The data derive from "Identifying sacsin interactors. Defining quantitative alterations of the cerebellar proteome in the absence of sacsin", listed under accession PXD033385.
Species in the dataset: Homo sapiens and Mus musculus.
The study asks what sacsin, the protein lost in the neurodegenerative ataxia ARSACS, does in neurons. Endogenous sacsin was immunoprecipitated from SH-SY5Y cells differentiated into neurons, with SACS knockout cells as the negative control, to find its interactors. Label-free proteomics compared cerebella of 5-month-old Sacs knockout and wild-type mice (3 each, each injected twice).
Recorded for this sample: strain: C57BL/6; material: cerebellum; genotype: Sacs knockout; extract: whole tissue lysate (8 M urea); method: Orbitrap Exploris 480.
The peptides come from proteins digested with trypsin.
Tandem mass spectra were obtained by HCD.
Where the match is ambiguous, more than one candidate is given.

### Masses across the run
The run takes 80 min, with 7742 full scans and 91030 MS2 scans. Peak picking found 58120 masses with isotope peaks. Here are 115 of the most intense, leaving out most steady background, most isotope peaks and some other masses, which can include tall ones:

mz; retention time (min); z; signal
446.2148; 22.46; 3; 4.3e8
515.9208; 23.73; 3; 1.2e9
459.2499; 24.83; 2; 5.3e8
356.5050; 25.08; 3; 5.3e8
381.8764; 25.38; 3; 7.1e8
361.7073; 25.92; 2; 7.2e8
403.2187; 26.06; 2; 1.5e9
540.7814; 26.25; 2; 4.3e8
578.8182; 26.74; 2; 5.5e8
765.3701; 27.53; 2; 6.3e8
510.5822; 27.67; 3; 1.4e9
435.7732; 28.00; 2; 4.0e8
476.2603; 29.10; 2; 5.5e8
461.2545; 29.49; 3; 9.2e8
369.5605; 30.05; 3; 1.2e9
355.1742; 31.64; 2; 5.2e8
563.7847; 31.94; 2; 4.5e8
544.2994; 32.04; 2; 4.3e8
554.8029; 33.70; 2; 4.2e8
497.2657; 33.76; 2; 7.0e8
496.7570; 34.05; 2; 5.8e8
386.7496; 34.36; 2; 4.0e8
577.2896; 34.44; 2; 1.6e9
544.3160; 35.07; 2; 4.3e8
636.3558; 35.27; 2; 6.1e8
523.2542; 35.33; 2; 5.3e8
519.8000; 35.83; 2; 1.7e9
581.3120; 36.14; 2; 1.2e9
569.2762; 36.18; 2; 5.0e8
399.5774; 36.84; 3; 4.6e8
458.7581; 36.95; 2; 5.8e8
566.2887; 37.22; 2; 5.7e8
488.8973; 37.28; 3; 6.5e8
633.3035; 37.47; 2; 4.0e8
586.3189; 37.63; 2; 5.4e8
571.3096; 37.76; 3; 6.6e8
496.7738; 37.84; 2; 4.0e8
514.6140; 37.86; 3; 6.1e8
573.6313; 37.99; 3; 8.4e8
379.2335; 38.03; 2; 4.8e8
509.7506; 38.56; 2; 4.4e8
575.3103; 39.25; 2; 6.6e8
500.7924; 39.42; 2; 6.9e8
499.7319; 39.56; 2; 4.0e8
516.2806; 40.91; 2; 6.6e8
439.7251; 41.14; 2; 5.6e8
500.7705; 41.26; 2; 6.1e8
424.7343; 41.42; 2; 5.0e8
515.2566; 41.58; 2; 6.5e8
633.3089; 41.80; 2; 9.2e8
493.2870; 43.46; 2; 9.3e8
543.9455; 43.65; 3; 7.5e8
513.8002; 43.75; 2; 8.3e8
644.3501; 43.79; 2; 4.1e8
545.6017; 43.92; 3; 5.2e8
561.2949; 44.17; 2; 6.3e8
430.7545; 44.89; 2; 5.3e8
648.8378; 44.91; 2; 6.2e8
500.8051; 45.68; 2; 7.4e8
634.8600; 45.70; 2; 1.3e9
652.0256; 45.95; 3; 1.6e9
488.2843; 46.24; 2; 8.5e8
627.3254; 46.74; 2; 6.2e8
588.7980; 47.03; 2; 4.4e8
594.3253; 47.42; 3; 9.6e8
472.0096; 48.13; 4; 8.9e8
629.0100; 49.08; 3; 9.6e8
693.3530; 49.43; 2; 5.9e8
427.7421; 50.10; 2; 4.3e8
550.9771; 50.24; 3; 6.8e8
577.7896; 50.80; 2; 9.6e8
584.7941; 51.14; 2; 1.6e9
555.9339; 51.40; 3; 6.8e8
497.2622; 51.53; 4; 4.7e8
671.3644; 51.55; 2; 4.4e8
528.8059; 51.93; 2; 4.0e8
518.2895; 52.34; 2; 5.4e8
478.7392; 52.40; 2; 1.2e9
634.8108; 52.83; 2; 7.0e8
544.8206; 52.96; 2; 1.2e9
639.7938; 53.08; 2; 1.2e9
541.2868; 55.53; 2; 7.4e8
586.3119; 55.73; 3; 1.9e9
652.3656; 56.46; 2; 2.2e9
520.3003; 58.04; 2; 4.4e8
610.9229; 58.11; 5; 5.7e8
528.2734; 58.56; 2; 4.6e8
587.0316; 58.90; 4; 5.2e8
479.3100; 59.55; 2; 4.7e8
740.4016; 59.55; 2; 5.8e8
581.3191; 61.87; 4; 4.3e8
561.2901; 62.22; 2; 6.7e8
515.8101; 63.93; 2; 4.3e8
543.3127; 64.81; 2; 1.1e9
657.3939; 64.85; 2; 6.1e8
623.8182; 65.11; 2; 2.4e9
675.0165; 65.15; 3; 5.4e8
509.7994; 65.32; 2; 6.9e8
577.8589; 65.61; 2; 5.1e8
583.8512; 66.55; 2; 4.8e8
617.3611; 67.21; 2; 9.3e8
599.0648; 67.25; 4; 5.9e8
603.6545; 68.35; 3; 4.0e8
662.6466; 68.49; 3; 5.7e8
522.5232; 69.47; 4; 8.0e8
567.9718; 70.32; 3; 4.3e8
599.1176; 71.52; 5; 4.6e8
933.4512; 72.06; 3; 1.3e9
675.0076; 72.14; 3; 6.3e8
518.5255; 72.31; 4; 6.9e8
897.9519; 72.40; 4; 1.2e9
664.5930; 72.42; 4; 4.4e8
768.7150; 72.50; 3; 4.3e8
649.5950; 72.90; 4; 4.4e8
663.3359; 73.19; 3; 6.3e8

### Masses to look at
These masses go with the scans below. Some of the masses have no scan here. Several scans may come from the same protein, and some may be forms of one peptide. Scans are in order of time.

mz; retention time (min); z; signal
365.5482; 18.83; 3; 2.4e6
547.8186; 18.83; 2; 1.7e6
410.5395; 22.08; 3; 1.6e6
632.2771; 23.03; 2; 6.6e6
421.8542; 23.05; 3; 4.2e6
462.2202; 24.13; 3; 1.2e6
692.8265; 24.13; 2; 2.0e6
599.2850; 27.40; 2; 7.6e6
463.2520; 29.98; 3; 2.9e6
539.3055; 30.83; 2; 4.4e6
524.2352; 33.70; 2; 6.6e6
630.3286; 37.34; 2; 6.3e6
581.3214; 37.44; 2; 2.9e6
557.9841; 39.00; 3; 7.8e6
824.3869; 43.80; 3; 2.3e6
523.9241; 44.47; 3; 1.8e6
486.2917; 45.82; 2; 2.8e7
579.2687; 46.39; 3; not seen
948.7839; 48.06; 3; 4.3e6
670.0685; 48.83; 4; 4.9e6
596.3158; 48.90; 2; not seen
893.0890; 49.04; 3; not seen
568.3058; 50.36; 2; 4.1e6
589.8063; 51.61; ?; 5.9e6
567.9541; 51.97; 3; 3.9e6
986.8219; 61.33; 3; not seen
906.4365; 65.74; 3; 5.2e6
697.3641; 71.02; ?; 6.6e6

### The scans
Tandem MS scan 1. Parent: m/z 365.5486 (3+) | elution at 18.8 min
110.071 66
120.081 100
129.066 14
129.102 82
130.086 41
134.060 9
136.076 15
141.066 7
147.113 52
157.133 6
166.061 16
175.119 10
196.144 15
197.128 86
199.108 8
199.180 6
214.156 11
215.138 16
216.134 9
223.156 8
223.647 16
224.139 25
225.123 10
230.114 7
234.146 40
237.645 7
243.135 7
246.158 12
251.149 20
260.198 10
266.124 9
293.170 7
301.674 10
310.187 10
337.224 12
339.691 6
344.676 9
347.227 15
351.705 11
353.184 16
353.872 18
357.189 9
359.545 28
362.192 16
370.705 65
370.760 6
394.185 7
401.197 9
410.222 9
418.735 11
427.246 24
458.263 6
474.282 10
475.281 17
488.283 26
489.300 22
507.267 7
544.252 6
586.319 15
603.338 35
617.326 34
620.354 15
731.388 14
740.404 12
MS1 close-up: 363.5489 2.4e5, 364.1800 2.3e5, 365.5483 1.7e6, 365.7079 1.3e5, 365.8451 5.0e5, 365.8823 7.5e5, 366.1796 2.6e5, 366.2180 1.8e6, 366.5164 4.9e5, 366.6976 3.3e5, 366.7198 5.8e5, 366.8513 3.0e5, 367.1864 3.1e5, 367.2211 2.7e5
Marked peaks:
- 147.113: y(1) +K
- 234.146: y(2) +S
- 347.227: y(3) +L
- 475.281: y(4) +Q
- 603.338: y(5) +Q
- 740.404: y(6) +H
- 370.705: y(6)²⁺
- 427.246: y(7)²⁺ +I
- 620.354: b(5)
- 129.102: y(1)-H2O
- 130.086: y(1)-NH3
- 216.134: y(2)-H2O
- 458.263: y(4)-NH3
- 586.319: y(5)-NH3
- 293.170: y(5)-H2O²⁺
- 362.192: y(6)-NH3²⁺
- 418.735: y(7)-NH3²⁺
- 224.139: b(2)-H2O
- 225.123: b(2)-NH3
- 337.224: b(3)-H2O
- 474.282: b(4)-H2O
- 237.645: b(4)-H2O²⁺
- 301.674: b(5)-H2O²⁺
- 731.388: b(6)-NH3
- 214.156: a(2)
- 359.545: precursor-H2O³⁺
- 223.156: int(IH-CO)
- 251.149: int(IH)
- 266.124: int(HQ)
- 394.185: int(HQQ)
- 507.267: int(IHQQ)
- 110.071: immonium H
Likeliest peptide: QLIHQQLSK - 0.99

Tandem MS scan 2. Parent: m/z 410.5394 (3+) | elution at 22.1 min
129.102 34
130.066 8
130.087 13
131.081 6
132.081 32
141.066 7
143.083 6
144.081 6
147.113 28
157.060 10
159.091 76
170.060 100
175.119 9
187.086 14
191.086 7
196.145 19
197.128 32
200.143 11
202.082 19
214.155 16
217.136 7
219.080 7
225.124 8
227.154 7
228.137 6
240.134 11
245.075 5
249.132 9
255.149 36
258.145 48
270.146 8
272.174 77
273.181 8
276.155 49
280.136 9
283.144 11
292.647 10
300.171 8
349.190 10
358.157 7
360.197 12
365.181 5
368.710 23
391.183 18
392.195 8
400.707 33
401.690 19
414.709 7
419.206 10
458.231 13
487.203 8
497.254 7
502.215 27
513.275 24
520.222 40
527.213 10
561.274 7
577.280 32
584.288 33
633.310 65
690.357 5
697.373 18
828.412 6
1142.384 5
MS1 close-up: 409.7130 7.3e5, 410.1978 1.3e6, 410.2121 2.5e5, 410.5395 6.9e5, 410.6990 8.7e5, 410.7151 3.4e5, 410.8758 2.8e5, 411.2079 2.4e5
Marked peaks:
- 175.119: y(1) +R
- 360.197: y(3) +GQ
- 497.254: y(4) +H
- 249.132: y(4)²⁺
- 584.288: y(5) +S
- 292.647: y(5)²⁺
- 697.373: y(6) +I
- 349.190: y(6)²⁺
- 828.412: y(7) +M
- 414.709: y(7)²⁺
- 458.231: y(8)²⁺ +S
- 202.082: b(2) +SN
Likeliest peptide: SNLSMISHGQR - 0.90

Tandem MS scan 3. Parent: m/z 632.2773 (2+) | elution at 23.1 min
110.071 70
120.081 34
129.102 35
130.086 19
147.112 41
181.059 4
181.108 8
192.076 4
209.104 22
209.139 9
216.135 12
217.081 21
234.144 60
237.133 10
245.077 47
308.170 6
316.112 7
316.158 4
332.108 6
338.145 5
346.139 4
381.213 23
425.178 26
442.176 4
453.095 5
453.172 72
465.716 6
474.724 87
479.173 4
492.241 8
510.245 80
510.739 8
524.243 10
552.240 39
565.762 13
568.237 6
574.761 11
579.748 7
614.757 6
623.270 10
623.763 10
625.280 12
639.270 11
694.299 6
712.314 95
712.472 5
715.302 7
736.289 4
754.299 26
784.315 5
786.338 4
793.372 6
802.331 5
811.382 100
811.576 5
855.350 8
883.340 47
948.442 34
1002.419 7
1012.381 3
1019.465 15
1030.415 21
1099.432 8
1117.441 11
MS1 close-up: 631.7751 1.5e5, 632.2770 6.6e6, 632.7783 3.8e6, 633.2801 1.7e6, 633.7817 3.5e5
Marked peaks:
- 147.112: y(1) +K
- 234.144: y(2) +S
- 381.213: y(3) +F
- 625.280: y(5) +DE
- 712.314: y(6) +S
- 811.382: y(7) +V
- 948.442: y(8) +H
- 474.724: y(8)²⁺
- 1019.465: y(9) +A
- 510.245: y(9)²⁺
- 574.761: y(10)²⁺ +E
- 245.077: b(2) +DE
- 316.112: b(3) +A
- 453.172: b(4) +H
- 552.240: b(5) +V
- 639.270: b(6) +S
- 754.299: b(7) +D
- 883.340: b(8) +E
- 442.176: b(8)²⁺
- 1030.415: b(9) +F
- 1117.441: b(10) +S
- 129.102: y(1)-H2O
- 130.086: y(1)-NH3
- 216.135: y(2)-H2O
- 492.241: y(4)-H2O
- 694.299: y(6)-H2O
- 793.372: y(7)-H2O
- 465.716: y(8)-H2O²⁺
- 565.762: y(10)-H2O²⁺
- 736.289: b(7)-H2O
- 1099.432: b(10)-H2O
- 217.081: a(2)
- 425.178: a(4)
- 524.243: a(5)
- 855.350: a(8)
- 1002.419: a(9)
- 623.270: precursor-H2O²⁺
- 623.763: precursor-NH3²⁺
- 181.108: int(AH-CO)
- 209.104: int(AH)
- 209.139: int(HV-CO)
- 237.133: int(HV)
- 308.170: int(AHV)
- 332.108: int(SDE)
- 338.145: int(EAH)
- 479.173: int(SDEF)
- 110.071: immonium H
- 120.081: immonium F
Likeliest peptide: DEAHVSDEFSK - 0.99

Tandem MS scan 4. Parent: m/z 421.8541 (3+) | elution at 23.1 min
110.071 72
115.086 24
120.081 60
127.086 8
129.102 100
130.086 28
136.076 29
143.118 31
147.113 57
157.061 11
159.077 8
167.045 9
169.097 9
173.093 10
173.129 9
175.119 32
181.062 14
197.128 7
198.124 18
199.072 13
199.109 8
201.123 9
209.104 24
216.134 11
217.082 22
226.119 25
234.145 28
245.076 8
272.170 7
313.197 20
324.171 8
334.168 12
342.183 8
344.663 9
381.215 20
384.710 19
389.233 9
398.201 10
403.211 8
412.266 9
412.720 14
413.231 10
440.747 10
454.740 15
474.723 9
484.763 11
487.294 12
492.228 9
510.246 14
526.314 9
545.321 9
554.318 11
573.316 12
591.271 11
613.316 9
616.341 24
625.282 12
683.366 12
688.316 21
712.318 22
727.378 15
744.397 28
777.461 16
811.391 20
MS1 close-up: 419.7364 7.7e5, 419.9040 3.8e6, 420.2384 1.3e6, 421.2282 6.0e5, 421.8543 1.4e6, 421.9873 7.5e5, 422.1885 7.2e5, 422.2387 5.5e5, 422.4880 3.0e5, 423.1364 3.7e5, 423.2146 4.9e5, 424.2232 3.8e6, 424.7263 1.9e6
Same neutral mass as scan 3, at another charge and at about the same time. Shared peaks include that scan's b(2), y(1), y(2), y(3), y(5), y(6), y(7) and y(8)²⁺.
Marked peaks:
- 147.113: y(1) +K
- 234.145: y(2) +S
- 381.215: y(3) +F
- 625.282: y(5) +DE
- 712.318: y(6) +S
- 811.391: y(7) +V
- 474.723: y(8)²⁺ +H
- 245.076: b(2) +DE
- 129.102: y(1)-H2O
- 130.086: y(1)-NH3
- 216.134: y(2)-H2O
- 217.082: a(2)
- 110.071: immonium H
- 120.081: immonium F
Likeliest peptide: DEAHVSDEFSK - 0.99

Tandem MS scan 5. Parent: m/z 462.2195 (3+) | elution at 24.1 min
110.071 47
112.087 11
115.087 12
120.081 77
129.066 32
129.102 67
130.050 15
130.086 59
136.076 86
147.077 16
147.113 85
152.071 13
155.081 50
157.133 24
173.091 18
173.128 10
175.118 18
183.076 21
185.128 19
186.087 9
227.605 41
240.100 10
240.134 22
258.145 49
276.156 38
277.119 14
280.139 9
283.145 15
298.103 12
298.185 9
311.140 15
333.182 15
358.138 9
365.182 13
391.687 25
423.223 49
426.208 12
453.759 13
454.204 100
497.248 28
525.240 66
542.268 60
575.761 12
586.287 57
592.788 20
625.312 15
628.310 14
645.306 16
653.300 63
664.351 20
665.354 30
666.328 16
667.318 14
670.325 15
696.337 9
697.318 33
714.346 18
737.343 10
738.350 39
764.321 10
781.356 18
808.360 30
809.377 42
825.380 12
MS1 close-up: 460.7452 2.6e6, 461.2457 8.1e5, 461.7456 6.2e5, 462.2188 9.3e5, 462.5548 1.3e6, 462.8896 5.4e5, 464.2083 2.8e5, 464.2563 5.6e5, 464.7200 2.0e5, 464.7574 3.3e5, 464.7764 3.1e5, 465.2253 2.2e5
Marked peaks:
- 147.113: y(1) +K
- 276.156: y(2) +E
- 423.223: y(3) +F
- 586.287: y(4) +Y
- 714.346: y(5) +Q
- 592.788: y(9)²⁺
- 628.310: y(10)²⁺ +A
- 129.102: y(1)-H2O
- 130.086: y(1)-NH3
- 258.145: y(2)-H2O
- 696.337: y(5)-H2O
- 697.318: y(5)-NH3
- 825.380: y(6)-NH3
- 183.076: b(2)-H2O
- 298.103: b(3)-H2O
- 454.204: b(4)-H2O
- 227.605: b(4)-H2O²⁺
- 525.240: b(5)-H2O
- 653.300: b(6)-H2O
- 781.356: b(7)-H2O
- 173.091: a(2)
- 277.119: int(FE)
- 283.145: int(YF-CO)
- 311.140: int(YF)
- 112.087: immonium R-NH3
- 120.081: immonium F
- 136.076: immonium Y
Likeliest peptide: EADRAQQYFEK - 0.99

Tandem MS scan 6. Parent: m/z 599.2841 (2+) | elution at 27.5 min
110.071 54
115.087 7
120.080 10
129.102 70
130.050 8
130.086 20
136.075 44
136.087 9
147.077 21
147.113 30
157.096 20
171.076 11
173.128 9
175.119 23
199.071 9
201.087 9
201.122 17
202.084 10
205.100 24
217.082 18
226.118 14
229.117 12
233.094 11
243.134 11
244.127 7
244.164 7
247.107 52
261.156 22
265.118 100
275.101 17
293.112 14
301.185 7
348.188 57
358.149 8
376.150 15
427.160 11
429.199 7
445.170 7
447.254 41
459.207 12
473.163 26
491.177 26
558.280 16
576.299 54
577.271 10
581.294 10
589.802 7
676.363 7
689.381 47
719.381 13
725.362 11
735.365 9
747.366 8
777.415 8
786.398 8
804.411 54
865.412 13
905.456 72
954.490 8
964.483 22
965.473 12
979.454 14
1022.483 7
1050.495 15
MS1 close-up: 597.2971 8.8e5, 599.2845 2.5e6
Marked peaks:
- 147.113: y(1) +K
- 261.156: y(2) +N
- 348.188: y(3) +S
- 447.254: y(4) +V
- 576.299: y(5) +E
- 689.381: y(6) +L
- 804.411: y(7) +D
- 905.456: y(8) +T
- 293.112: b(2) +EY
- 129.102: y(1)-H2O
- 130.086: y(1)-NH3
- 244.127: y(2)-NH3
- 558.280: y(5)-H2O
- 786.398: y(7)-H2O
- 1050.495: y(9)-H2O
- 275.101: b(2)-H2O
- 376.150: b(3)-H2O
- 491.177: b(4)-H2O
- 265.118: a(2)
- 199.071: int(TD-H2O)
- 201.122: int(DL-CO)
- 217.082: int(TD)
- 229.117: int(DL)
- 243.134: int(LE)
- 459.207: int(TDLE)
- 136.075: immonium Y
Likeliest peptide: EYTDLEVSNK - 0.99

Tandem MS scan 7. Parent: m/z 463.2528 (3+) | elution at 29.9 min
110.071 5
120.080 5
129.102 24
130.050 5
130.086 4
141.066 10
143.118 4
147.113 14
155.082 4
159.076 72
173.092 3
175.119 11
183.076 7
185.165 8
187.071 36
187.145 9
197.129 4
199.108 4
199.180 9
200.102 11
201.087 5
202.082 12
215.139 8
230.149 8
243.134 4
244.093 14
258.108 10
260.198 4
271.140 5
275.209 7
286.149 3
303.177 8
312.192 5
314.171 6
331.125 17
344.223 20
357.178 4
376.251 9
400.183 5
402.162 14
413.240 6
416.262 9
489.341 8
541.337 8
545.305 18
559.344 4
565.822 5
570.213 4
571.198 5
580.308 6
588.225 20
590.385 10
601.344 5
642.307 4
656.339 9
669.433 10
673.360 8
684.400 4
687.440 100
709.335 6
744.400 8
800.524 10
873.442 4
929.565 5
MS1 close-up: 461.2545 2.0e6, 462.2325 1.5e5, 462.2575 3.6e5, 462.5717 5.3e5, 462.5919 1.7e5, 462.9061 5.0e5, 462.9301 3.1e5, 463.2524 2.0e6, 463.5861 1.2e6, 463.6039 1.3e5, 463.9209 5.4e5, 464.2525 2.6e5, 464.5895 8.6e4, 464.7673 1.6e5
Marked peaks:
- 147.113: y(1) +K
- 275.209: y(2) +K
- 376.251: y(3) +T
- 489.341: y(4) +L
- 590.385: y(5) +T
- 687.440: y(6) +P
- 344.223: y(6)²⁺
- 800.524: y(7) +I
- 929.565: y(8) +E
- 565.822: y(10)²⁺ +SN
- 601.344: y(11)²⁺ +A
- 187.071: b(2) +DA
- 258.108: b(3) +A
- 588.225: b(6) +SNE
- 129.102: y(1)-H2O
- 130.086: y(1)-NH3
- 669.433: y(6)-H2O
- 570.213: b(6)-H2O
- 571.198: b(6)-NH3
- 159.076: a(2)
- 187.145: int(TL-CO)
- 197.129: int(TL-H2O)
- 199.108: int(PT)
- 202.082: int(SN)
- 215.139: int(TL)
- 230.149: int(TK)
- 243.134: int(EI)
- 244.093: int(NE)
- 312.192: int(IPT)
- 331.125: int(SNE)
- 357.178: int(NEI)
- 402.162: int(ASNE)
- 413.240: int(PTLT)
- 541.337: int(PTLTK)
Likeliest peptide: DAASNEIPTLTKK - 0.99

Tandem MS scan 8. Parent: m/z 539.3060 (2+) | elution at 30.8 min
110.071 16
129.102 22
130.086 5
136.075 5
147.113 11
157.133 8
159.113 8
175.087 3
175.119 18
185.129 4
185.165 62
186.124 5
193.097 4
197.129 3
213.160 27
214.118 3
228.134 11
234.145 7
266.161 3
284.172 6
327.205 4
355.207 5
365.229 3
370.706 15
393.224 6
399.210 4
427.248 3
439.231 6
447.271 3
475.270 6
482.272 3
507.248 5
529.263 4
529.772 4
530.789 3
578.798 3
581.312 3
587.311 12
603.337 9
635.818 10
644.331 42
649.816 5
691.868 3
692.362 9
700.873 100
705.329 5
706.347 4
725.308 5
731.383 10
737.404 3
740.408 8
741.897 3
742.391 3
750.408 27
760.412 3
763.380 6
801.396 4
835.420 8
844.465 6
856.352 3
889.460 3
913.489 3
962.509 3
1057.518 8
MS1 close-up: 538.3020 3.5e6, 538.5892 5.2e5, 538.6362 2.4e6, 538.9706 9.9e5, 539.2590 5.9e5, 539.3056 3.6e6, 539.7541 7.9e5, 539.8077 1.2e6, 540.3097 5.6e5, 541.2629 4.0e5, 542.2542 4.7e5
Compared with scan 1, the neutral mass is about 17.03 Da lighter. The peaks in common include scan 1's y(1), y(2), y(6), y(6)²⁺ and y(7)²⁺.
Marked peaks:
- 147.113: y(1) +K
- 234.145: y(2) +S
- 740.408: y(6)
- 370.706: y(6)²⁺
- 427.248: y(7)²⁺ +I
- 475.270: b(4)
- 731.383: b(6) +QQ
- 844.465: b(7) +L
- 129.102: y(1)-H2O
- 130.086: y(1)-NH3
- 913.489: b(8)-H2O
- 197.129: a(2)
- 447.271: a(4)
- 530.789: precursor-NH3²⁺
- 110.071: immonium H
Likeliest peptide: [Gln->pyro-Glu]-QLIHQQLSK - 0.99

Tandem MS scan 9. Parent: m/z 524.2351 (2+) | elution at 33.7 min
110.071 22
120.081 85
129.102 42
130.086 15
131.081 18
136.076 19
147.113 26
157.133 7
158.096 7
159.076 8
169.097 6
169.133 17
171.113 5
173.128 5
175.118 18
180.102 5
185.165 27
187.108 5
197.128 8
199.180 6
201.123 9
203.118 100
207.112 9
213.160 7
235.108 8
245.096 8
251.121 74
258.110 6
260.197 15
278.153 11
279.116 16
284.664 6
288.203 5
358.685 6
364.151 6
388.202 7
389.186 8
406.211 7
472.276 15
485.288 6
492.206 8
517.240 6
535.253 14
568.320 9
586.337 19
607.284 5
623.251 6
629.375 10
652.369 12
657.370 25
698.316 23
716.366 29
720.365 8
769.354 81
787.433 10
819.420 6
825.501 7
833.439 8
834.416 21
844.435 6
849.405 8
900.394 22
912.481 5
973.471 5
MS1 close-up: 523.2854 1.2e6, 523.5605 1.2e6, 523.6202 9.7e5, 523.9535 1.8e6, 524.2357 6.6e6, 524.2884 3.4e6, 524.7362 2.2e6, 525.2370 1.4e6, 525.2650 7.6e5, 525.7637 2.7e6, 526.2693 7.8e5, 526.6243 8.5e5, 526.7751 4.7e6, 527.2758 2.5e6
Marked peaks:
- 147.113: y(1) +K
- 278.153: y(2) +M
- 406.211: y(3) +Q
- 535.253: y(4) +E
- 698.316: y(5) +Y
- 769.354: y(6) +A
- 900.394: y(7) +M
- 279.116: b(2) +FM
- 129.102: y(1)-H2O
- 130.086: y(1)-NH3
- 388.202: y(3)-H2O
- 389.186: y(3)-NH3
- 517.240: y(4)-H2O
- 251.121: a(2)
- 364.151: int(AYE)
- 492.206: int(AYEQ)
- 120.081: immonium F
- 136.076: immonium Y
Likeliest peptide: FMAYEQMK - 0.99

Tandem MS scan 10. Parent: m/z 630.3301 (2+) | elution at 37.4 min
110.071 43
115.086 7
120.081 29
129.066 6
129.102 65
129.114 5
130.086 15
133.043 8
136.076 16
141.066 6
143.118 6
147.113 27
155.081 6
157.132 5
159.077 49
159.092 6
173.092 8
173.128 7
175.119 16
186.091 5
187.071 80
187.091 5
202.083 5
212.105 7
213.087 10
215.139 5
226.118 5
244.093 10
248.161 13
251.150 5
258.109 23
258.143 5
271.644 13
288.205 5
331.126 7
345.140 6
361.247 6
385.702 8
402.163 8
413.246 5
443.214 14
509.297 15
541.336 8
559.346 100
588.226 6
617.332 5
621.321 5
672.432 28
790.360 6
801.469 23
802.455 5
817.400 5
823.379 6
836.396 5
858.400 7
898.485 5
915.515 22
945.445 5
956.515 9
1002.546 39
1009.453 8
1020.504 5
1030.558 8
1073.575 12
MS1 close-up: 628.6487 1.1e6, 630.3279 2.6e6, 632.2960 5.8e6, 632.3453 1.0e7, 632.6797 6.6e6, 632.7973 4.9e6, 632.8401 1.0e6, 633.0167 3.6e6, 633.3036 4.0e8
Relative to scan 7, the neutral mass is about 128.09 Da lighter. Shared peaks include scan 7's b(2), b(3), b(6) and y(1). Moved by the same mass: that scan's y(3) to 248.161 (y(2) here), y(4) to 361.247 (y(3) here), y(6) to 559.346 (y(5) here), y(7) to 672.432 (y(6) here), y(8) to 801.469 (y(7) here).
Marked peaks:
- 147.113: y(1) +K
- 248.161: y(2) +T
- 361.247: y(3) +L
- 559.346: y(5) +PT
- 672.432: y(6) +I
- 801.469: y(7) +E
- 915.515: y(8) +N
- 1002.546: y(9) +S
- 1073.575: y(10) +A
- 187.071: b(2) +DA
- 258.109: b(3) +A
- 345.140: b(4) +S
- 588.226: b(6) +NE
- 129.102: y(1)-H2O
- 130.086: y(1)-NH3
- 541.336: y(5)-H2O
- 898.485: y(8)-NH3
- 159.077: a(2)
- 621.321: precursor-H2O²⁺
- 202.083: int(SN)
- 215.139: int(TL)
- 244.093: int(NE)
- 331.126: int(SNE)
- 402.163: int(ASNE)
Likeliest peptide: DAASNEIPTLTK - 0.90

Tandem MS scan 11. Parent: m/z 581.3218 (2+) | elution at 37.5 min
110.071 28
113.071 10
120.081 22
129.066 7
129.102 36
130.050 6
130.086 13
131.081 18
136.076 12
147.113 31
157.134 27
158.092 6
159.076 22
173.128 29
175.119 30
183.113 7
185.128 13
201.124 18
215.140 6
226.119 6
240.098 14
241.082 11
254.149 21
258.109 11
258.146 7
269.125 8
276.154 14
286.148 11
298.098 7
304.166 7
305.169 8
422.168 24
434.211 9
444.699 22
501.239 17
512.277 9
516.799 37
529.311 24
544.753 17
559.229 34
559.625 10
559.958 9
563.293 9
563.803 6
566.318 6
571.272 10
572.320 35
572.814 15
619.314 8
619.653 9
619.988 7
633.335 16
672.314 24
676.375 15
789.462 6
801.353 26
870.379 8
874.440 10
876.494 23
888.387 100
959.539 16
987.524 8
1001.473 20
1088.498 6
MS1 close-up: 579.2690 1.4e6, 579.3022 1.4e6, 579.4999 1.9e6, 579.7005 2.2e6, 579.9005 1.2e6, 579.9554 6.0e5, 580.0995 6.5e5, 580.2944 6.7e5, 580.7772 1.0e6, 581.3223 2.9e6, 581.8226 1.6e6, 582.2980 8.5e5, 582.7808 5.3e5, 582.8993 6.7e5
Marked peaks:
- 175.119: y(1) +R
- 529.311: y(5)
- 676.375: y(6) +F
- 789.462: y(7) +L
- 876.494: y(8) +S
- 516.799: y(9)²⁺ +R
- 286.148: b(2) +ER
- 633.335: b(5) +SLF
- 874.440: b(8) +PGS
- 987.524: b(9) +L
- 158.092: y(1)-NH3
- 512.277: y(5)-NH3
- 269.125: b(2)-NH3
- 572.320: precursor-H2O²⁺
- 572.814: precursor-NH3²⁺
- 258.146: int(GSL)
- 120.081: immonium F
Likeliest peptide: ERSLFPGSLR - 0.99

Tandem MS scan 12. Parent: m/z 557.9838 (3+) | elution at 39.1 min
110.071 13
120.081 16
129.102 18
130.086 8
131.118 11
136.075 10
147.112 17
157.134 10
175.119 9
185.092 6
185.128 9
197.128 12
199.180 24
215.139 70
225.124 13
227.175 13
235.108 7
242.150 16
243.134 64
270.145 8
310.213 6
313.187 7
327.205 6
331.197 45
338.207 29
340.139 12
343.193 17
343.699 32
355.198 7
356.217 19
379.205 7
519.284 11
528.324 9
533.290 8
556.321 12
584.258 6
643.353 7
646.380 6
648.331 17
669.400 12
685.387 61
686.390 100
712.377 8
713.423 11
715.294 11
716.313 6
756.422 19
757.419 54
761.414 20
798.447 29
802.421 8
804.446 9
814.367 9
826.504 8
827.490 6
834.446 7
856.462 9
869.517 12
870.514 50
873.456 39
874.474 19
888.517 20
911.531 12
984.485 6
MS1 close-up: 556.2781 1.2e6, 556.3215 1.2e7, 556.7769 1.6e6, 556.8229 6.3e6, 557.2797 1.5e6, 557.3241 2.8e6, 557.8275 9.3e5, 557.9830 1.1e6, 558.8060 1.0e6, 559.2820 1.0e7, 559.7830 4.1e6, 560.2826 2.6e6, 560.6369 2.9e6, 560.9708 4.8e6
Marked peaks:
- 147.112: y(1) +K
- 519.284: y(4) +SER
- 648.331: y(5) +E
- 761.414: y(6) +L
- 556.321: b(5)
- 669.400: b(6) +L
- 798.447: b(7) +E
- 911.531: b(8) +L
- 129.102: y(1)-H2O
- 130.086: y(1)-NH3
- 685.387: y(12)-H2O²⁺
- 528.324: a(5)
Likeliest peptide: RQTVALELLESERK - 0.99

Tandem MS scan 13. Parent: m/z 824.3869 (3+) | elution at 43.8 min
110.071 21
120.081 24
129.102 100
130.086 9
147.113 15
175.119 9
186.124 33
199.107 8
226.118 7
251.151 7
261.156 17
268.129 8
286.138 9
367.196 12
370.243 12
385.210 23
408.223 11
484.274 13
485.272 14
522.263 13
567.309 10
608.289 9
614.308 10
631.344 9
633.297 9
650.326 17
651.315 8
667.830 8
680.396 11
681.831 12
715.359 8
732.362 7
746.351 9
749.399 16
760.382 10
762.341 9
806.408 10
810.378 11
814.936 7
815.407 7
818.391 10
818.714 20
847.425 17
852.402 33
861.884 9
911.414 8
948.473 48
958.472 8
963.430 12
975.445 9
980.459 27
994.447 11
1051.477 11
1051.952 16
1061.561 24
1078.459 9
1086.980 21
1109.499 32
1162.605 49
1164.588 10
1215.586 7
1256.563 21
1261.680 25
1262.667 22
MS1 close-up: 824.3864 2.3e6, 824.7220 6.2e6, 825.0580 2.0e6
Marked peaks:
- 147.113: y(1) +K
- 261.156: y(2) +N
- 408.223: y(3) +F
- 522.263: y(4) +N
- 650.326: y(5) +Q
- 749.399: y(6) +V
- 852.402: y(7) +C
- 980.459: y(8) +Q
- 1109.499: y(9) +E
- 1256.563: y(10) +F
- 1086.980: y(18)²⁺
- 370.243: b(4)
- 485.272: b(5) +D
- 614.308: b(6) +E
- 715.359: b(7) +T
- 958.472: b(9) +KD
- 1215.586: b(11) +EQ
- 608.289: b(11)²⁺
- 681.831: b(12)²⁺ +F
- 746.351: b(13)²⁺ +E
- 810.378: b(14)²⁺ +Q
- 861.884: b(15)²⁺ +C
- 911.414: b(16)²⁺ +V
- 975.445: b(17)²⁺ +Q
- 129.102: y(1)-H2O
- 130.086: y(1)-NH3
- 633.297: y(5)-NH3
- 732.362: y(6)-NH3
- 963.430: y(8)-NH3
- 1078.459: y(18)-NH3²⁺
- 818.391: precursor-H2O³⁺
- 818.714: precursor-NH3³⁺
- 186.124: int(GK)
- 120.081: immonium F
Likeliest peptide: LGKADETKDEQFEQCVQNFNK - 0.99

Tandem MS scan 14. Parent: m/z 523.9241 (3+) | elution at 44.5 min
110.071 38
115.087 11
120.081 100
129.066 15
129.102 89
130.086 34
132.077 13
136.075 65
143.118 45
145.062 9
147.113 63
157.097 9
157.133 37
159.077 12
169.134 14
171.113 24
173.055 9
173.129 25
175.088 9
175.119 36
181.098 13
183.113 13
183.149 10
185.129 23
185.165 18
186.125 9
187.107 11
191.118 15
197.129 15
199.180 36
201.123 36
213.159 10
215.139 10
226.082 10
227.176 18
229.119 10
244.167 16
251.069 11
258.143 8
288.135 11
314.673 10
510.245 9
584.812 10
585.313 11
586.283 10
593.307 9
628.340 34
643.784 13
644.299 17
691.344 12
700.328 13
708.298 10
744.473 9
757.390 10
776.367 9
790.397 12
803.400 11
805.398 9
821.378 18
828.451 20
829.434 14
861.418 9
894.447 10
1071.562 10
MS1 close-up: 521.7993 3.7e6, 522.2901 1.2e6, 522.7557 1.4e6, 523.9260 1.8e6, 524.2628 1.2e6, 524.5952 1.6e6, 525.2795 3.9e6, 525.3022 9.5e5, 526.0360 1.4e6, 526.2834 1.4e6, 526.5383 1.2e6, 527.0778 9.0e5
Marked peaks:
- 147.113: y(1) +K
- 894.447: y(6)
- 586.283: y(8)²⁺ +YN
- 643.784: y(9)²⁺ +D
- 700.328: y(10)²⁺ +I
- 171.113: b(2) +GL
- 129.102: y(1)-H2O
- 130.086: y(1)-NH3
- 805.398: b(7)-H2O
- 143.118: a(2)
- 110.071: immonium H
- 120.081: immonium F
- 136.075: immonium Y
Likeliest peptide: GLIDYNFHC[Carbamidomethyl]FRK - 0.90

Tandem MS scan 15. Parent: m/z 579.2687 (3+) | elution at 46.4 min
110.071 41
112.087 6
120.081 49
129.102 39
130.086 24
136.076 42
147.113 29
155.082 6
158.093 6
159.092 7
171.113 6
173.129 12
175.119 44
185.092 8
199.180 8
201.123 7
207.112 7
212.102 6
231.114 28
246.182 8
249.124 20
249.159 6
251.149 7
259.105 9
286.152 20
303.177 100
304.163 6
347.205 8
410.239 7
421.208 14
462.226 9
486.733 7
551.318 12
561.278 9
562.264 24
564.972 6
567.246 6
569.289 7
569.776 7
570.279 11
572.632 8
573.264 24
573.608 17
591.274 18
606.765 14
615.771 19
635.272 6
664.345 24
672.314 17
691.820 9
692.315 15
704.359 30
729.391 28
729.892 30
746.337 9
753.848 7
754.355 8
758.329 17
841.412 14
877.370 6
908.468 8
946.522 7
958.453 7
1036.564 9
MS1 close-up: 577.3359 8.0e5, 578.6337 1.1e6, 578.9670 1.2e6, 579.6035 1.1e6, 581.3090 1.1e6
Marked peaks:
- 175.119: y(1) +R
- 347.205: y(3) +AT
- 462.226: y(4) +D
- 591.274: y(5) +E
- 704.359: y(6) +L
- 841.412: y(7) +H
- 421.208: y(7)²⁺
- 486.733: y(8)²⁺ +M
- 615.771: y(10)²⁺ +EE
- 672.314: y(11)²⁺ +L
- 753.848: y(12)²⁺ +Y
- 573.264: b(9)²⁺
- 158.093: y(1)-NH3
- 606.765: y(10)-H2O²⁺
- 212.102: b(2)-H2O
- 746.337: b(6)-H2O
- 877.370: b(7)-H2O
- 110.071: immonium H
- 112.087: immonium R-NH3
- 136.076: immonium Y
- 754.355: y(12)²⁺ isotope
Likeliest peptide: QTYLEEMHLEDATR - 0.99

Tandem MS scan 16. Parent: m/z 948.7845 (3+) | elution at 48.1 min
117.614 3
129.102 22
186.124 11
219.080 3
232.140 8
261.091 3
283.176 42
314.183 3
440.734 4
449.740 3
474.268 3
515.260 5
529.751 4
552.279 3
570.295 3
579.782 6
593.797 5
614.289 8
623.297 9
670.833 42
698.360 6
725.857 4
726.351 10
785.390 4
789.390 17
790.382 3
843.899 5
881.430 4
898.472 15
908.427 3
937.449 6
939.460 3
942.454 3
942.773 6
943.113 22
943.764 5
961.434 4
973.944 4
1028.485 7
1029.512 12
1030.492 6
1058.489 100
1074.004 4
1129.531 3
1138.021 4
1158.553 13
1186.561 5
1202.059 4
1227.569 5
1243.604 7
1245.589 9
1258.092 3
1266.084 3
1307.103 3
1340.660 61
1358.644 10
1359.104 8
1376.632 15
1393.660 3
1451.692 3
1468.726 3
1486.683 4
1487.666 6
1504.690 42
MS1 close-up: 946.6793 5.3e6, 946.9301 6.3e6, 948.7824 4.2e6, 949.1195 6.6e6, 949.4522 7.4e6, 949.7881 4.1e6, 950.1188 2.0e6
Marked peaks:
- 232.140: y(2) +GR
- 474.268: y(4) +LE
- 789.390: y(6) +WE
- 961.434: y(8) +GD
- 1058.489: y(9) +P
- 529.751: y(9)²⁺
- 593.797: y(10)²⁺ +K
- 1243.604: y(11) +G
- 1340.660: y(12) +P
- 670.833: y(12)²⁺
- 1468.726: y(13) +Q
- 843.899: y(15)²⁺ +SM
- 908.427: y(16)²⁺ +E
- 973.944: y(17)²⁺ +M
- 1030.492: y(18)²⁺ +L
- 1074.004: y(19)²⁺ +S
- 1138.021: y(20)²⁺ +Q
- 1202.059: y(21)²⁺ +Q
- 1266.084: y(22)²⁺ +Q
- 186.124: b(2) +KG
- 314.183: b(3) +Q
- 570.295: b(5) +QQ
- 698.360: b(6) +Q
- 785.390: b(7) +S
- 898.472: b(8) +L
- 449.740: b(8)²⁺
- 1029.512: b(9) +M
- 515.260: b(9)²⁺
- 1158.553: b(10) +E
- 579.782: b(10)²⁺
- 1245.589: b(11) +S
- 623.297: b(11)²⁺
- 1376.632: b(12) +M
- 1504.690: b(13) +Q
- 942.454: b(17)²⁺
- 1028.485: b(19)²⁺ +GD
- 1307.103: b(23)²⁺
- 1451.692: y(13)-NH3
- 725.857: y(13)-H2O²⁺
- 726.351: y(13)-NH3²⁺
- 440.734: b(8)-H2O²⁺
- 1227.569: b(11)-H2O
- 614.289: b(11)-H2O²⁺
- 1486.683: b(13)-H2O
- 1487.666: b(13)-NH3
- 942.773: precursor-H2O³⁺
- 943.113: precursor-NH3³⁺
- 219.080: int(SM)
- 261.091: int(ME)
- 283.176: int(PGK)
- 552.279: int(PGKPGD)
Likeliest peptide: KGQQQQSLMESMQPGKPGDWELEGR - 0.99

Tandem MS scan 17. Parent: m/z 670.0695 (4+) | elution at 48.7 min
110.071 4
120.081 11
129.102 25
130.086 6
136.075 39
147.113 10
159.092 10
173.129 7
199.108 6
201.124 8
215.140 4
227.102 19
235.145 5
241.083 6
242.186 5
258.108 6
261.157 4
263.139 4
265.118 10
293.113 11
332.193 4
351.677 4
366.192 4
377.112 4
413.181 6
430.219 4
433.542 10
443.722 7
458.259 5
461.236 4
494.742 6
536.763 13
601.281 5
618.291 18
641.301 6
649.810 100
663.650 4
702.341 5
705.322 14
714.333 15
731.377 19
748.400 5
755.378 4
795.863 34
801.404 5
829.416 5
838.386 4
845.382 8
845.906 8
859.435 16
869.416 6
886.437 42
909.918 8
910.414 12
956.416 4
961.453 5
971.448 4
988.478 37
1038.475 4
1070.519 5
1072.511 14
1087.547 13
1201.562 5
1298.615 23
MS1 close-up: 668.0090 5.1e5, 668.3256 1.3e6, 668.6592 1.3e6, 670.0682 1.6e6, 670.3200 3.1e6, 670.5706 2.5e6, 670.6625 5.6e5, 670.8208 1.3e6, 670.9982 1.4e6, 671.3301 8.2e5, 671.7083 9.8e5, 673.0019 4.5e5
Marked peaks:
- 147.113: y(1) +K
- 261.157: y(2) +N
- 332.193: y(3) +A
- 461.236: y(4) +E
- 886.437: y(8)
- 443.722: y(8)²⁺
- 1072.511: y(9) +W
- 536.763: y(9)²⁺
- 1201.562: y(10) +E
- 601.281: y(10)²⁺
- 1298.615: y(11) +P
- 649.810: y(11)²⁺
- 433.542: y(11)³⁺
- 714.333: y(12)²⁺ +E
- 795.863: y(13)²⁺ +Y
- 909.918: y(15)²⁺ +EV
- 242.186: b(2) +KL
- 458.259: b(4) +SE
- 618.291: b(5) +C[Carbamidomethyl]
- 731.377: b(6) +L
- 366.192: b(6)²⁺
- 859.435: b(7) +Q
- 430.219: b(7)²⁺
- 988.478: b(8) +E
- 494.742: b(8)²⁺
- 1087.547: b(9) +V
- 129.102: y(1)-H2O
- 130.086: y(1)-NH3
- 869.416: y(8)-NH3
- 641.301: y(11)-NH3²⁺
- 705.322: y(12)-H2O²⁺
- 971.448: b(8)-NH3
- 1070.519: b(9)-NH3
- 173.129: int(LS-CO)
- 199.108: int(EP-CO)
- 201.124: int(LS)
- 227.102: int(EP)
- 235.145: int(VY-CO)
- 258.108: int(QE)
- 263.139: int(VY)
- 265.118: int(YE-CO)
- 293.113: int(YE)
- 377.112: int(SEC[Carbamidomethyl])
- 413.181: int(PEW)
- 136.075: immonium Y
- 159.092: immonium W
- 910.414: y(15)²⁺ isotope
Likeliest peptide: KLSEC[Carbamidomethyl]LQEVYEPEWPGRDEANK - 0.99

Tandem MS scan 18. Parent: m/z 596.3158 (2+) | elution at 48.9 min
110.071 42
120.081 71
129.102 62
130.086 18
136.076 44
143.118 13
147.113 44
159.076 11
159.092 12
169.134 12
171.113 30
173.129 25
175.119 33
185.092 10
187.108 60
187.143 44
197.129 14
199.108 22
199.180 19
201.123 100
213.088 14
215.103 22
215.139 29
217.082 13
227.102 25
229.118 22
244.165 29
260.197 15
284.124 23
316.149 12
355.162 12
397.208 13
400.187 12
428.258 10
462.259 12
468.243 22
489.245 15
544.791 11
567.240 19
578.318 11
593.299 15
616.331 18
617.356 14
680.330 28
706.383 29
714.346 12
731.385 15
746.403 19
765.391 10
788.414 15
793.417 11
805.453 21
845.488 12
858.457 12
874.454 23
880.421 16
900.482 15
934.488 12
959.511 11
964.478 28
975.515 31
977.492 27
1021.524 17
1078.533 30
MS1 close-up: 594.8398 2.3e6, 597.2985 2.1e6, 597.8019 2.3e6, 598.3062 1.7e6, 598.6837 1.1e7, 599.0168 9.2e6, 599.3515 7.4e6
Marked peaks:
- 147.113: y(1) +K
- 260.197: y(2) +L
- 462.259: y(4) +SD
- 593.299: y(5) +M
- 706.383: y(6) +L
- 805.453: y(7) +V
- 934.488: y(8) +E
- 1021.524: y(9) +S
- 1078.533: y(10) +G
- 171.113: b(2) +LG
- 129.102: y(1)-H2O
- 130.086: y(1)-NH3
- 788.414: y(7)-NH3
- 468.243: b(5)-H2O
- 143.118: a(2)
Likeliest peptide: LGSEVLMSDLK - 0.99

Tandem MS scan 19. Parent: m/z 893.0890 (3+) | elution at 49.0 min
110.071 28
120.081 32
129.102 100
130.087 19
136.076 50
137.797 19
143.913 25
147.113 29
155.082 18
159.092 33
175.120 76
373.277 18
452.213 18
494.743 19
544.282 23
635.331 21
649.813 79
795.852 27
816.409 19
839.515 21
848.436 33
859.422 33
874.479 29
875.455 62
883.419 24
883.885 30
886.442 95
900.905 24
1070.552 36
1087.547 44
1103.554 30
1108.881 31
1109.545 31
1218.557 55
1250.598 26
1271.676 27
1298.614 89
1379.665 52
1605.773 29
Same neutral mass as scan 17, in a different charge state and at about the same time. Recurring here: scan 17's b(7), b(8)²⁺, b(9), y(1), y(8), y(11), y(11)²⁺ and y(13)²⁺.
Marked peaks:
- 147.113: y(1) +K
- 886.442: y(8)
- 1298.614: y(11) +PEW
- 649.813: y(11)²⁺
- 795.852: y(13)²⁺ +YE
- 1218.557: y(20)²⁺
- 859.422: b(7)
- 494.743: b(8)²⁺ +E
- 1087.547: b(9) +V
- 544.282: b(9)²⁺
- 1250.598: b(10) +Y
- 1379.665: b(11) +E
- 1605.773: b(13) +PE
- 129.102: y(1)-H2O
- 130.087: y(1)-NH3
- 900.905: y(15)-H2O²⁺
- 155.082: int(PG)
- 136.076: immonium Y
- 159.092: immonium W
Likeliest peptide: KLSEC[Carbamidomethyl]LQEVYEPEWPGRDEANK - 0.90

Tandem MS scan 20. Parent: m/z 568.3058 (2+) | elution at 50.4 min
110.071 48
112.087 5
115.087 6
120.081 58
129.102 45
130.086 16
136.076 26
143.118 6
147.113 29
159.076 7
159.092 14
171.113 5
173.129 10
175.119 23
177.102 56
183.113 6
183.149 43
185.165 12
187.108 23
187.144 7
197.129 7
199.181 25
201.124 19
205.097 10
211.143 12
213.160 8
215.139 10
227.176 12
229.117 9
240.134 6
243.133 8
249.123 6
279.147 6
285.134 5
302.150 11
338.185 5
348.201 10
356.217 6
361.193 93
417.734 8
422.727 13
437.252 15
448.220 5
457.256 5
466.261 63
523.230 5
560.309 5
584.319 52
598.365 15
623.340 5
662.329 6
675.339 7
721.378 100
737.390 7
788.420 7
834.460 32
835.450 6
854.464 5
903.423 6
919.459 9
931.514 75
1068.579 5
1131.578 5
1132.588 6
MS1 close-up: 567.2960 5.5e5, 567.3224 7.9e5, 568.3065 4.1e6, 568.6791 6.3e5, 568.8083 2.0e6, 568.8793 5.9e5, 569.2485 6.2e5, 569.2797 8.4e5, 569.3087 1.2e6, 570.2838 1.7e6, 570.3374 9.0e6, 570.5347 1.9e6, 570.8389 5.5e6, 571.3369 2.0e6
Marked peaks:
- 175.119: y(1) +R
- 338.185: y(2) +Y
- 437.252: y(3) +V
- 584.319: y(4) +F
- 721.378: y(5) +H
- 361.193: y(5)²⁺
- 834.460: y(6) +I
- 417.734: y(6)²⁺
- 931.514: y(7) +P
- 466.261: y(7)²⁺
- 205.097: b(2) +GF
- 302.150: b(3) +P
- 177.102: a(2)
- 183.149: int(PI-CO)
- 211.143: int(PI)
- 285.134: int(HF)
- 348.201: int(PIH)
- 110.071: immonium H
- 112.087: immonium R-NH3
- 120.081: immonium F
- 136.076: immonium Y
Likeliest peptide: GFPIHFVYR - 0.99

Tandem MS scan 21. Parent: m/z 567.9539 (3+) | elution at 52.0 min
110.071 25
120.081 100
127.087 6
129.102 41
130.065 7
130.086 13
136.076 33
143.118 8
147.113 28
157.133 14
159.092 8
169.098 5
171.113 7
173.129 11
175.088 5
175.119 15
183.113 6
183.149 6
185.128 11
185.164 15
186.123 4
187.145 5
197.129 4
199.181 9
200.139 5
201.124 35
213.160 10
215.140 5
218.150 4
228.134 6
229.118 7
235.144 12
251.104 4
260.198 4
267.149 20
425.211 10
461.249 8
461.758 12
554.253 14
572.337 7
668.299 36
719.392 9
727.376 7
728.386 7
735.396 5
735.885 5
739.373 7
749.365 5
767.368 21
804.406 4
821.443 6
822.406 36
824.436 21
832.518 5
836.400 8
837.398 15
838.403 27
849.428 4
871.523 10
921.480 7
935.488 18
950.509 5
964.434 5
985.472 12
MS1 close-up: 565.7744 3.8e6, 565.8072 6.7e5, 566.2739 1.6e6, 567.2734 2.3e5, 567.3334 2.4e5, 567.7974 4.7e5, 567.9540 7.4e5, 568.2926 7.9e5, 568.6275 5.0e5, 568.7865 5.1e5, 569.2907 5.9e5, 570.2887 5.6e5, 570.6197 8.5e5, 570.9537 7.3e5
Marked peaks:
- 147.113: y(1) +K
- 218.150: y(2) +A
- 719.392: y(7)
- 822.406: y(8) +C
- 935.488: y(9) +L
- 739.373: y(14)²⁺
- 425.211: b(4)
- 554.253: b(5) +E
- 668.299: b(6) +N
- 767.368: b(7) +V
- 129.102: y(1)-H2O
- 130.086: y(1)-NH3
- 200.139: y(2)-H2O
- 201.124: y(2)-NH3
- 572.337: y(6)-H2O
- 804.406: y(8)-H2O
- 749.365: b(7)-H2O
- 110.071: immonium H
Likeliest peptide: HSSLENVLCETSLAAK - 0.99

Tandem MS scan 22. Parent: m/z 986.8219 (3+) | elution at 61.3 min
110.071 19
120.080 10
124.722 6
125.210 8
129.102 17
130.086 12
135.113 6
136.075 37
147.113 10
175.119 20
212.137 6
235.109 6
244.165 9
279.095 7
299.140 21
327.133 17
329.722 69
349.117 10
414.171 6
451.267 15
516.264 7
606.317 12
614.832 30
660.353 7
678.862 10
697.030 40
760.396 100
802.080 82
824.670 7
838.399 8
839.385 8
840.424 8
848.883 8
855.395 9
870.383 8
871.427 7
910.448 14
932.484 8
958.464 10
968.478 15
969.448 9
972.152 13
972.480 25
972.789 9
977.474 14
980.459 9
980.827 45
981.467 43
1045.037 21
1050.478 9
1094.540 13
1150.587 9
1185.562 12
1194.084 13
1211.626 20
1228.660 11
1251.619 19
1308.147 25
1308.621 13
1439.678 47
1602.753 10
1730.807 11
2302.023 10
Marked peaks:
- 175.119: y(1) +R
- 329.722: y(5)²⁺
- 451.267: y(7)²⁺ +QD
- 1228.660: y(10) +PTE
- 614.832: y(10)²⁺
- 678.862: y(11)²⁺ +Q
- 760.396: y(12)²⁺ +Y
- 910.448: y(16)²⁺
- 1045.037: y(18)²⁺ +RI
- 840.424: y(22)³⁺
- 327.133: b(2) +YY
- 870.383: b(7)
- 1439.678: b(13)
- 1602.753: b(14) +Y
- 1730.807: b(15) +Q
- 1211.626: y(10)-NH3
- 606.317: y(10)-NH3²⁺
- 958.464: y(17)-NH3²⁺
- 1150.587: y(20)-NH3²⁺
- 1194.084: y(21)-NH3²⁺
- 1251.619: y(22)-NH3²⁺
- 1308.147: y(23)-NH3²⁺
- 299.140: a(2)
- 980.827: precursor-H2O³⁺
- 279.095: int(DY)
- 136.075: immonium Y
Likeliest peptide: YYLDSLDRIGAGDYQPTEQDILRTR - 0.90

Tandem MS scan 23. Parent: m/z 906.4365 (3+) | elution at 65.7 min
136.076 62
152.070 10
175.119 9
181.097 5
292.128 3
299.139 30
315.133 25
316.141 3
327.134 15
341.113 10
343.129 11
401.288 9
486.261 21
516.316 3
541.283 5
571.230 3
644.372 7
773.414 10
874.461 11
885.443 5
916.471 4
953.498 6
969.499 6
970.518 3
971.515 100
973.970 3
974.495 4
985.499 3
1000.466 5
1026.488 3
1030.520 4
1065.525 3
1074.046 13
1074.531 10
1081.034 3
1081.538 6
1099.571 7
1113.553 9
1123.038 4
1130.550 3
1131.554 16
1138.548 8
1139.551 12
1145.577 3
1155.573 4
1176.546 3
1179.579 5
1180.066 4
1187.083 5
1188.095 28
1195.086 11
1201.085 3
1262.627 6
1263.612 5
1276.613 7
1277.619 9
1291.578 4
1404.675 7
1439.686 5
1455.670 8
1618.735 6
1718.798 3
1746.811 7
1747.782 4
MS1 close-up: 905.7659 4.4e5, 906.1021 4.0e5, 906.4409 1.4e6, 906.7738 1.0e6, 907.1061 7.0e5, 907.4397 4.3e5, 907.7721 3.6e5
Marked peaks: no ion series assigned
Likeliest peptide: unidentified

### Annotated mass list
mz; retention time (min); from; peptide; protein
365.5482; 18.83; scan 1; QLIHQQLSK; Cep76
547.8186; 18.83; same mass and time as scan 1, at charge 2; QLIHQQLSK; Cep76
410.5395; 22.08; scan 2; SNLSMISHGQR; Strada
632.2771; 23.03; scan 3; DEAHVSDEFSK; Rtn4
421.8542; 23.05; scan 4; DEAHVSDEFSK; Rtn4
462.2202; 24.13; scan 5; EADRAQQYFEK; Fnbp1
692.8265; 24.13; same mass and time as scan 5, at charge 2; EADRAQQYFEK; Fnbp1
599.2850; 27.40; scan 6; EYTDLEVSNK; Rtn4
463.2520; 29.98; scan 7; DAASNEIPTLTKK; Rtn4
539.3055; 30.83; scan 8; [Gln->pyro-Glu]-QLIHQQLSK; Cep76
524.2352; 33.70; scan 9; FMAYEQMK; Slc25a25
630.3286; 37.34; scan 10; DAASNEIPTLTK; Rtn4
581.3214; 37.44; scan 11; ERSLFPGSLR; Arhgef33
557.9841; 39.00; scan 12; RQTVALELLESERK; Arhgef33
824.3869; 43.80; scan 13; LGKADETKDEQFEQCVQNFNK; Bin1
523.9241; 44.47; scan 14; GLIDYNFHC[Carbamidomethyl]FRK; Rragc (or a close relative)
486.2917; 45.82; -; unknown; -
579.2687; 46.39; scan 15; QTYLEEMHLEDATR; Arhgef33
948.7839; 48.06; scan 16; KGQQQQSLMESMQPGKPGDWELEGR; Arhgef33
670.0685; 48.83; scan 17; KLSEC[Carbamidomethyl]LQEVYEPEWPGRDEANK; Bin1
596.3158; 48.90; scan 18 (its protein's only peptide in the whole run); LGSEVLMSDLK; Slitrk1 (rests on one peptide)
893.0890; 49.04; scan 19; KLSEC[Carbamidomethyl]LQEVYEPEWPGRDEANK; Bin1
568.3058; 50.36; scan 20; GFPIHFVYR; Cep76
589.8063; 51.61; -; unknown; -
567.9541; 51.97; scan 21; HSSLENVLCETSLAAK; Arhgef33
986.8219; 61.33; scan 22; YYLDSLDRIGAGDYQPTEQDILRTR; Gnao1
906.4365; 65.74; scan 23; unknown; -
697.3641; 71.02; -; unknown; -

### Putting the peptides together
- Scans 1, 8 and 20: 2 peptides of Centrosomal protein of 76 kDa (Cep76, Q0VEJ0). These scans cover residues 13-21 and 595-603 of its 659 residues.
- Scans 3, 4, 6, 7 and 10: 4 peptides of Reticulon-4 (Rtn4, Q99P72). These scans cover residues 789-801, 860-869 and 900-910 of its 1162 residues.
- Scans 11, 12, 15, 16 and 21: 5 peptides of Rho guanine nucleotide exchange factor 33 (Arhgef33, Q8BW86). These scans cover residues 258-287, 313-322, 528-552 and 783-796 of its 850 residues.
- Scans 13, 17 and 19: 2 peptides of Myc box-dependent-interacting protein 1 (Bin1, O08539). These scans cover residues 33-53 and 81-102 of its 588 residues.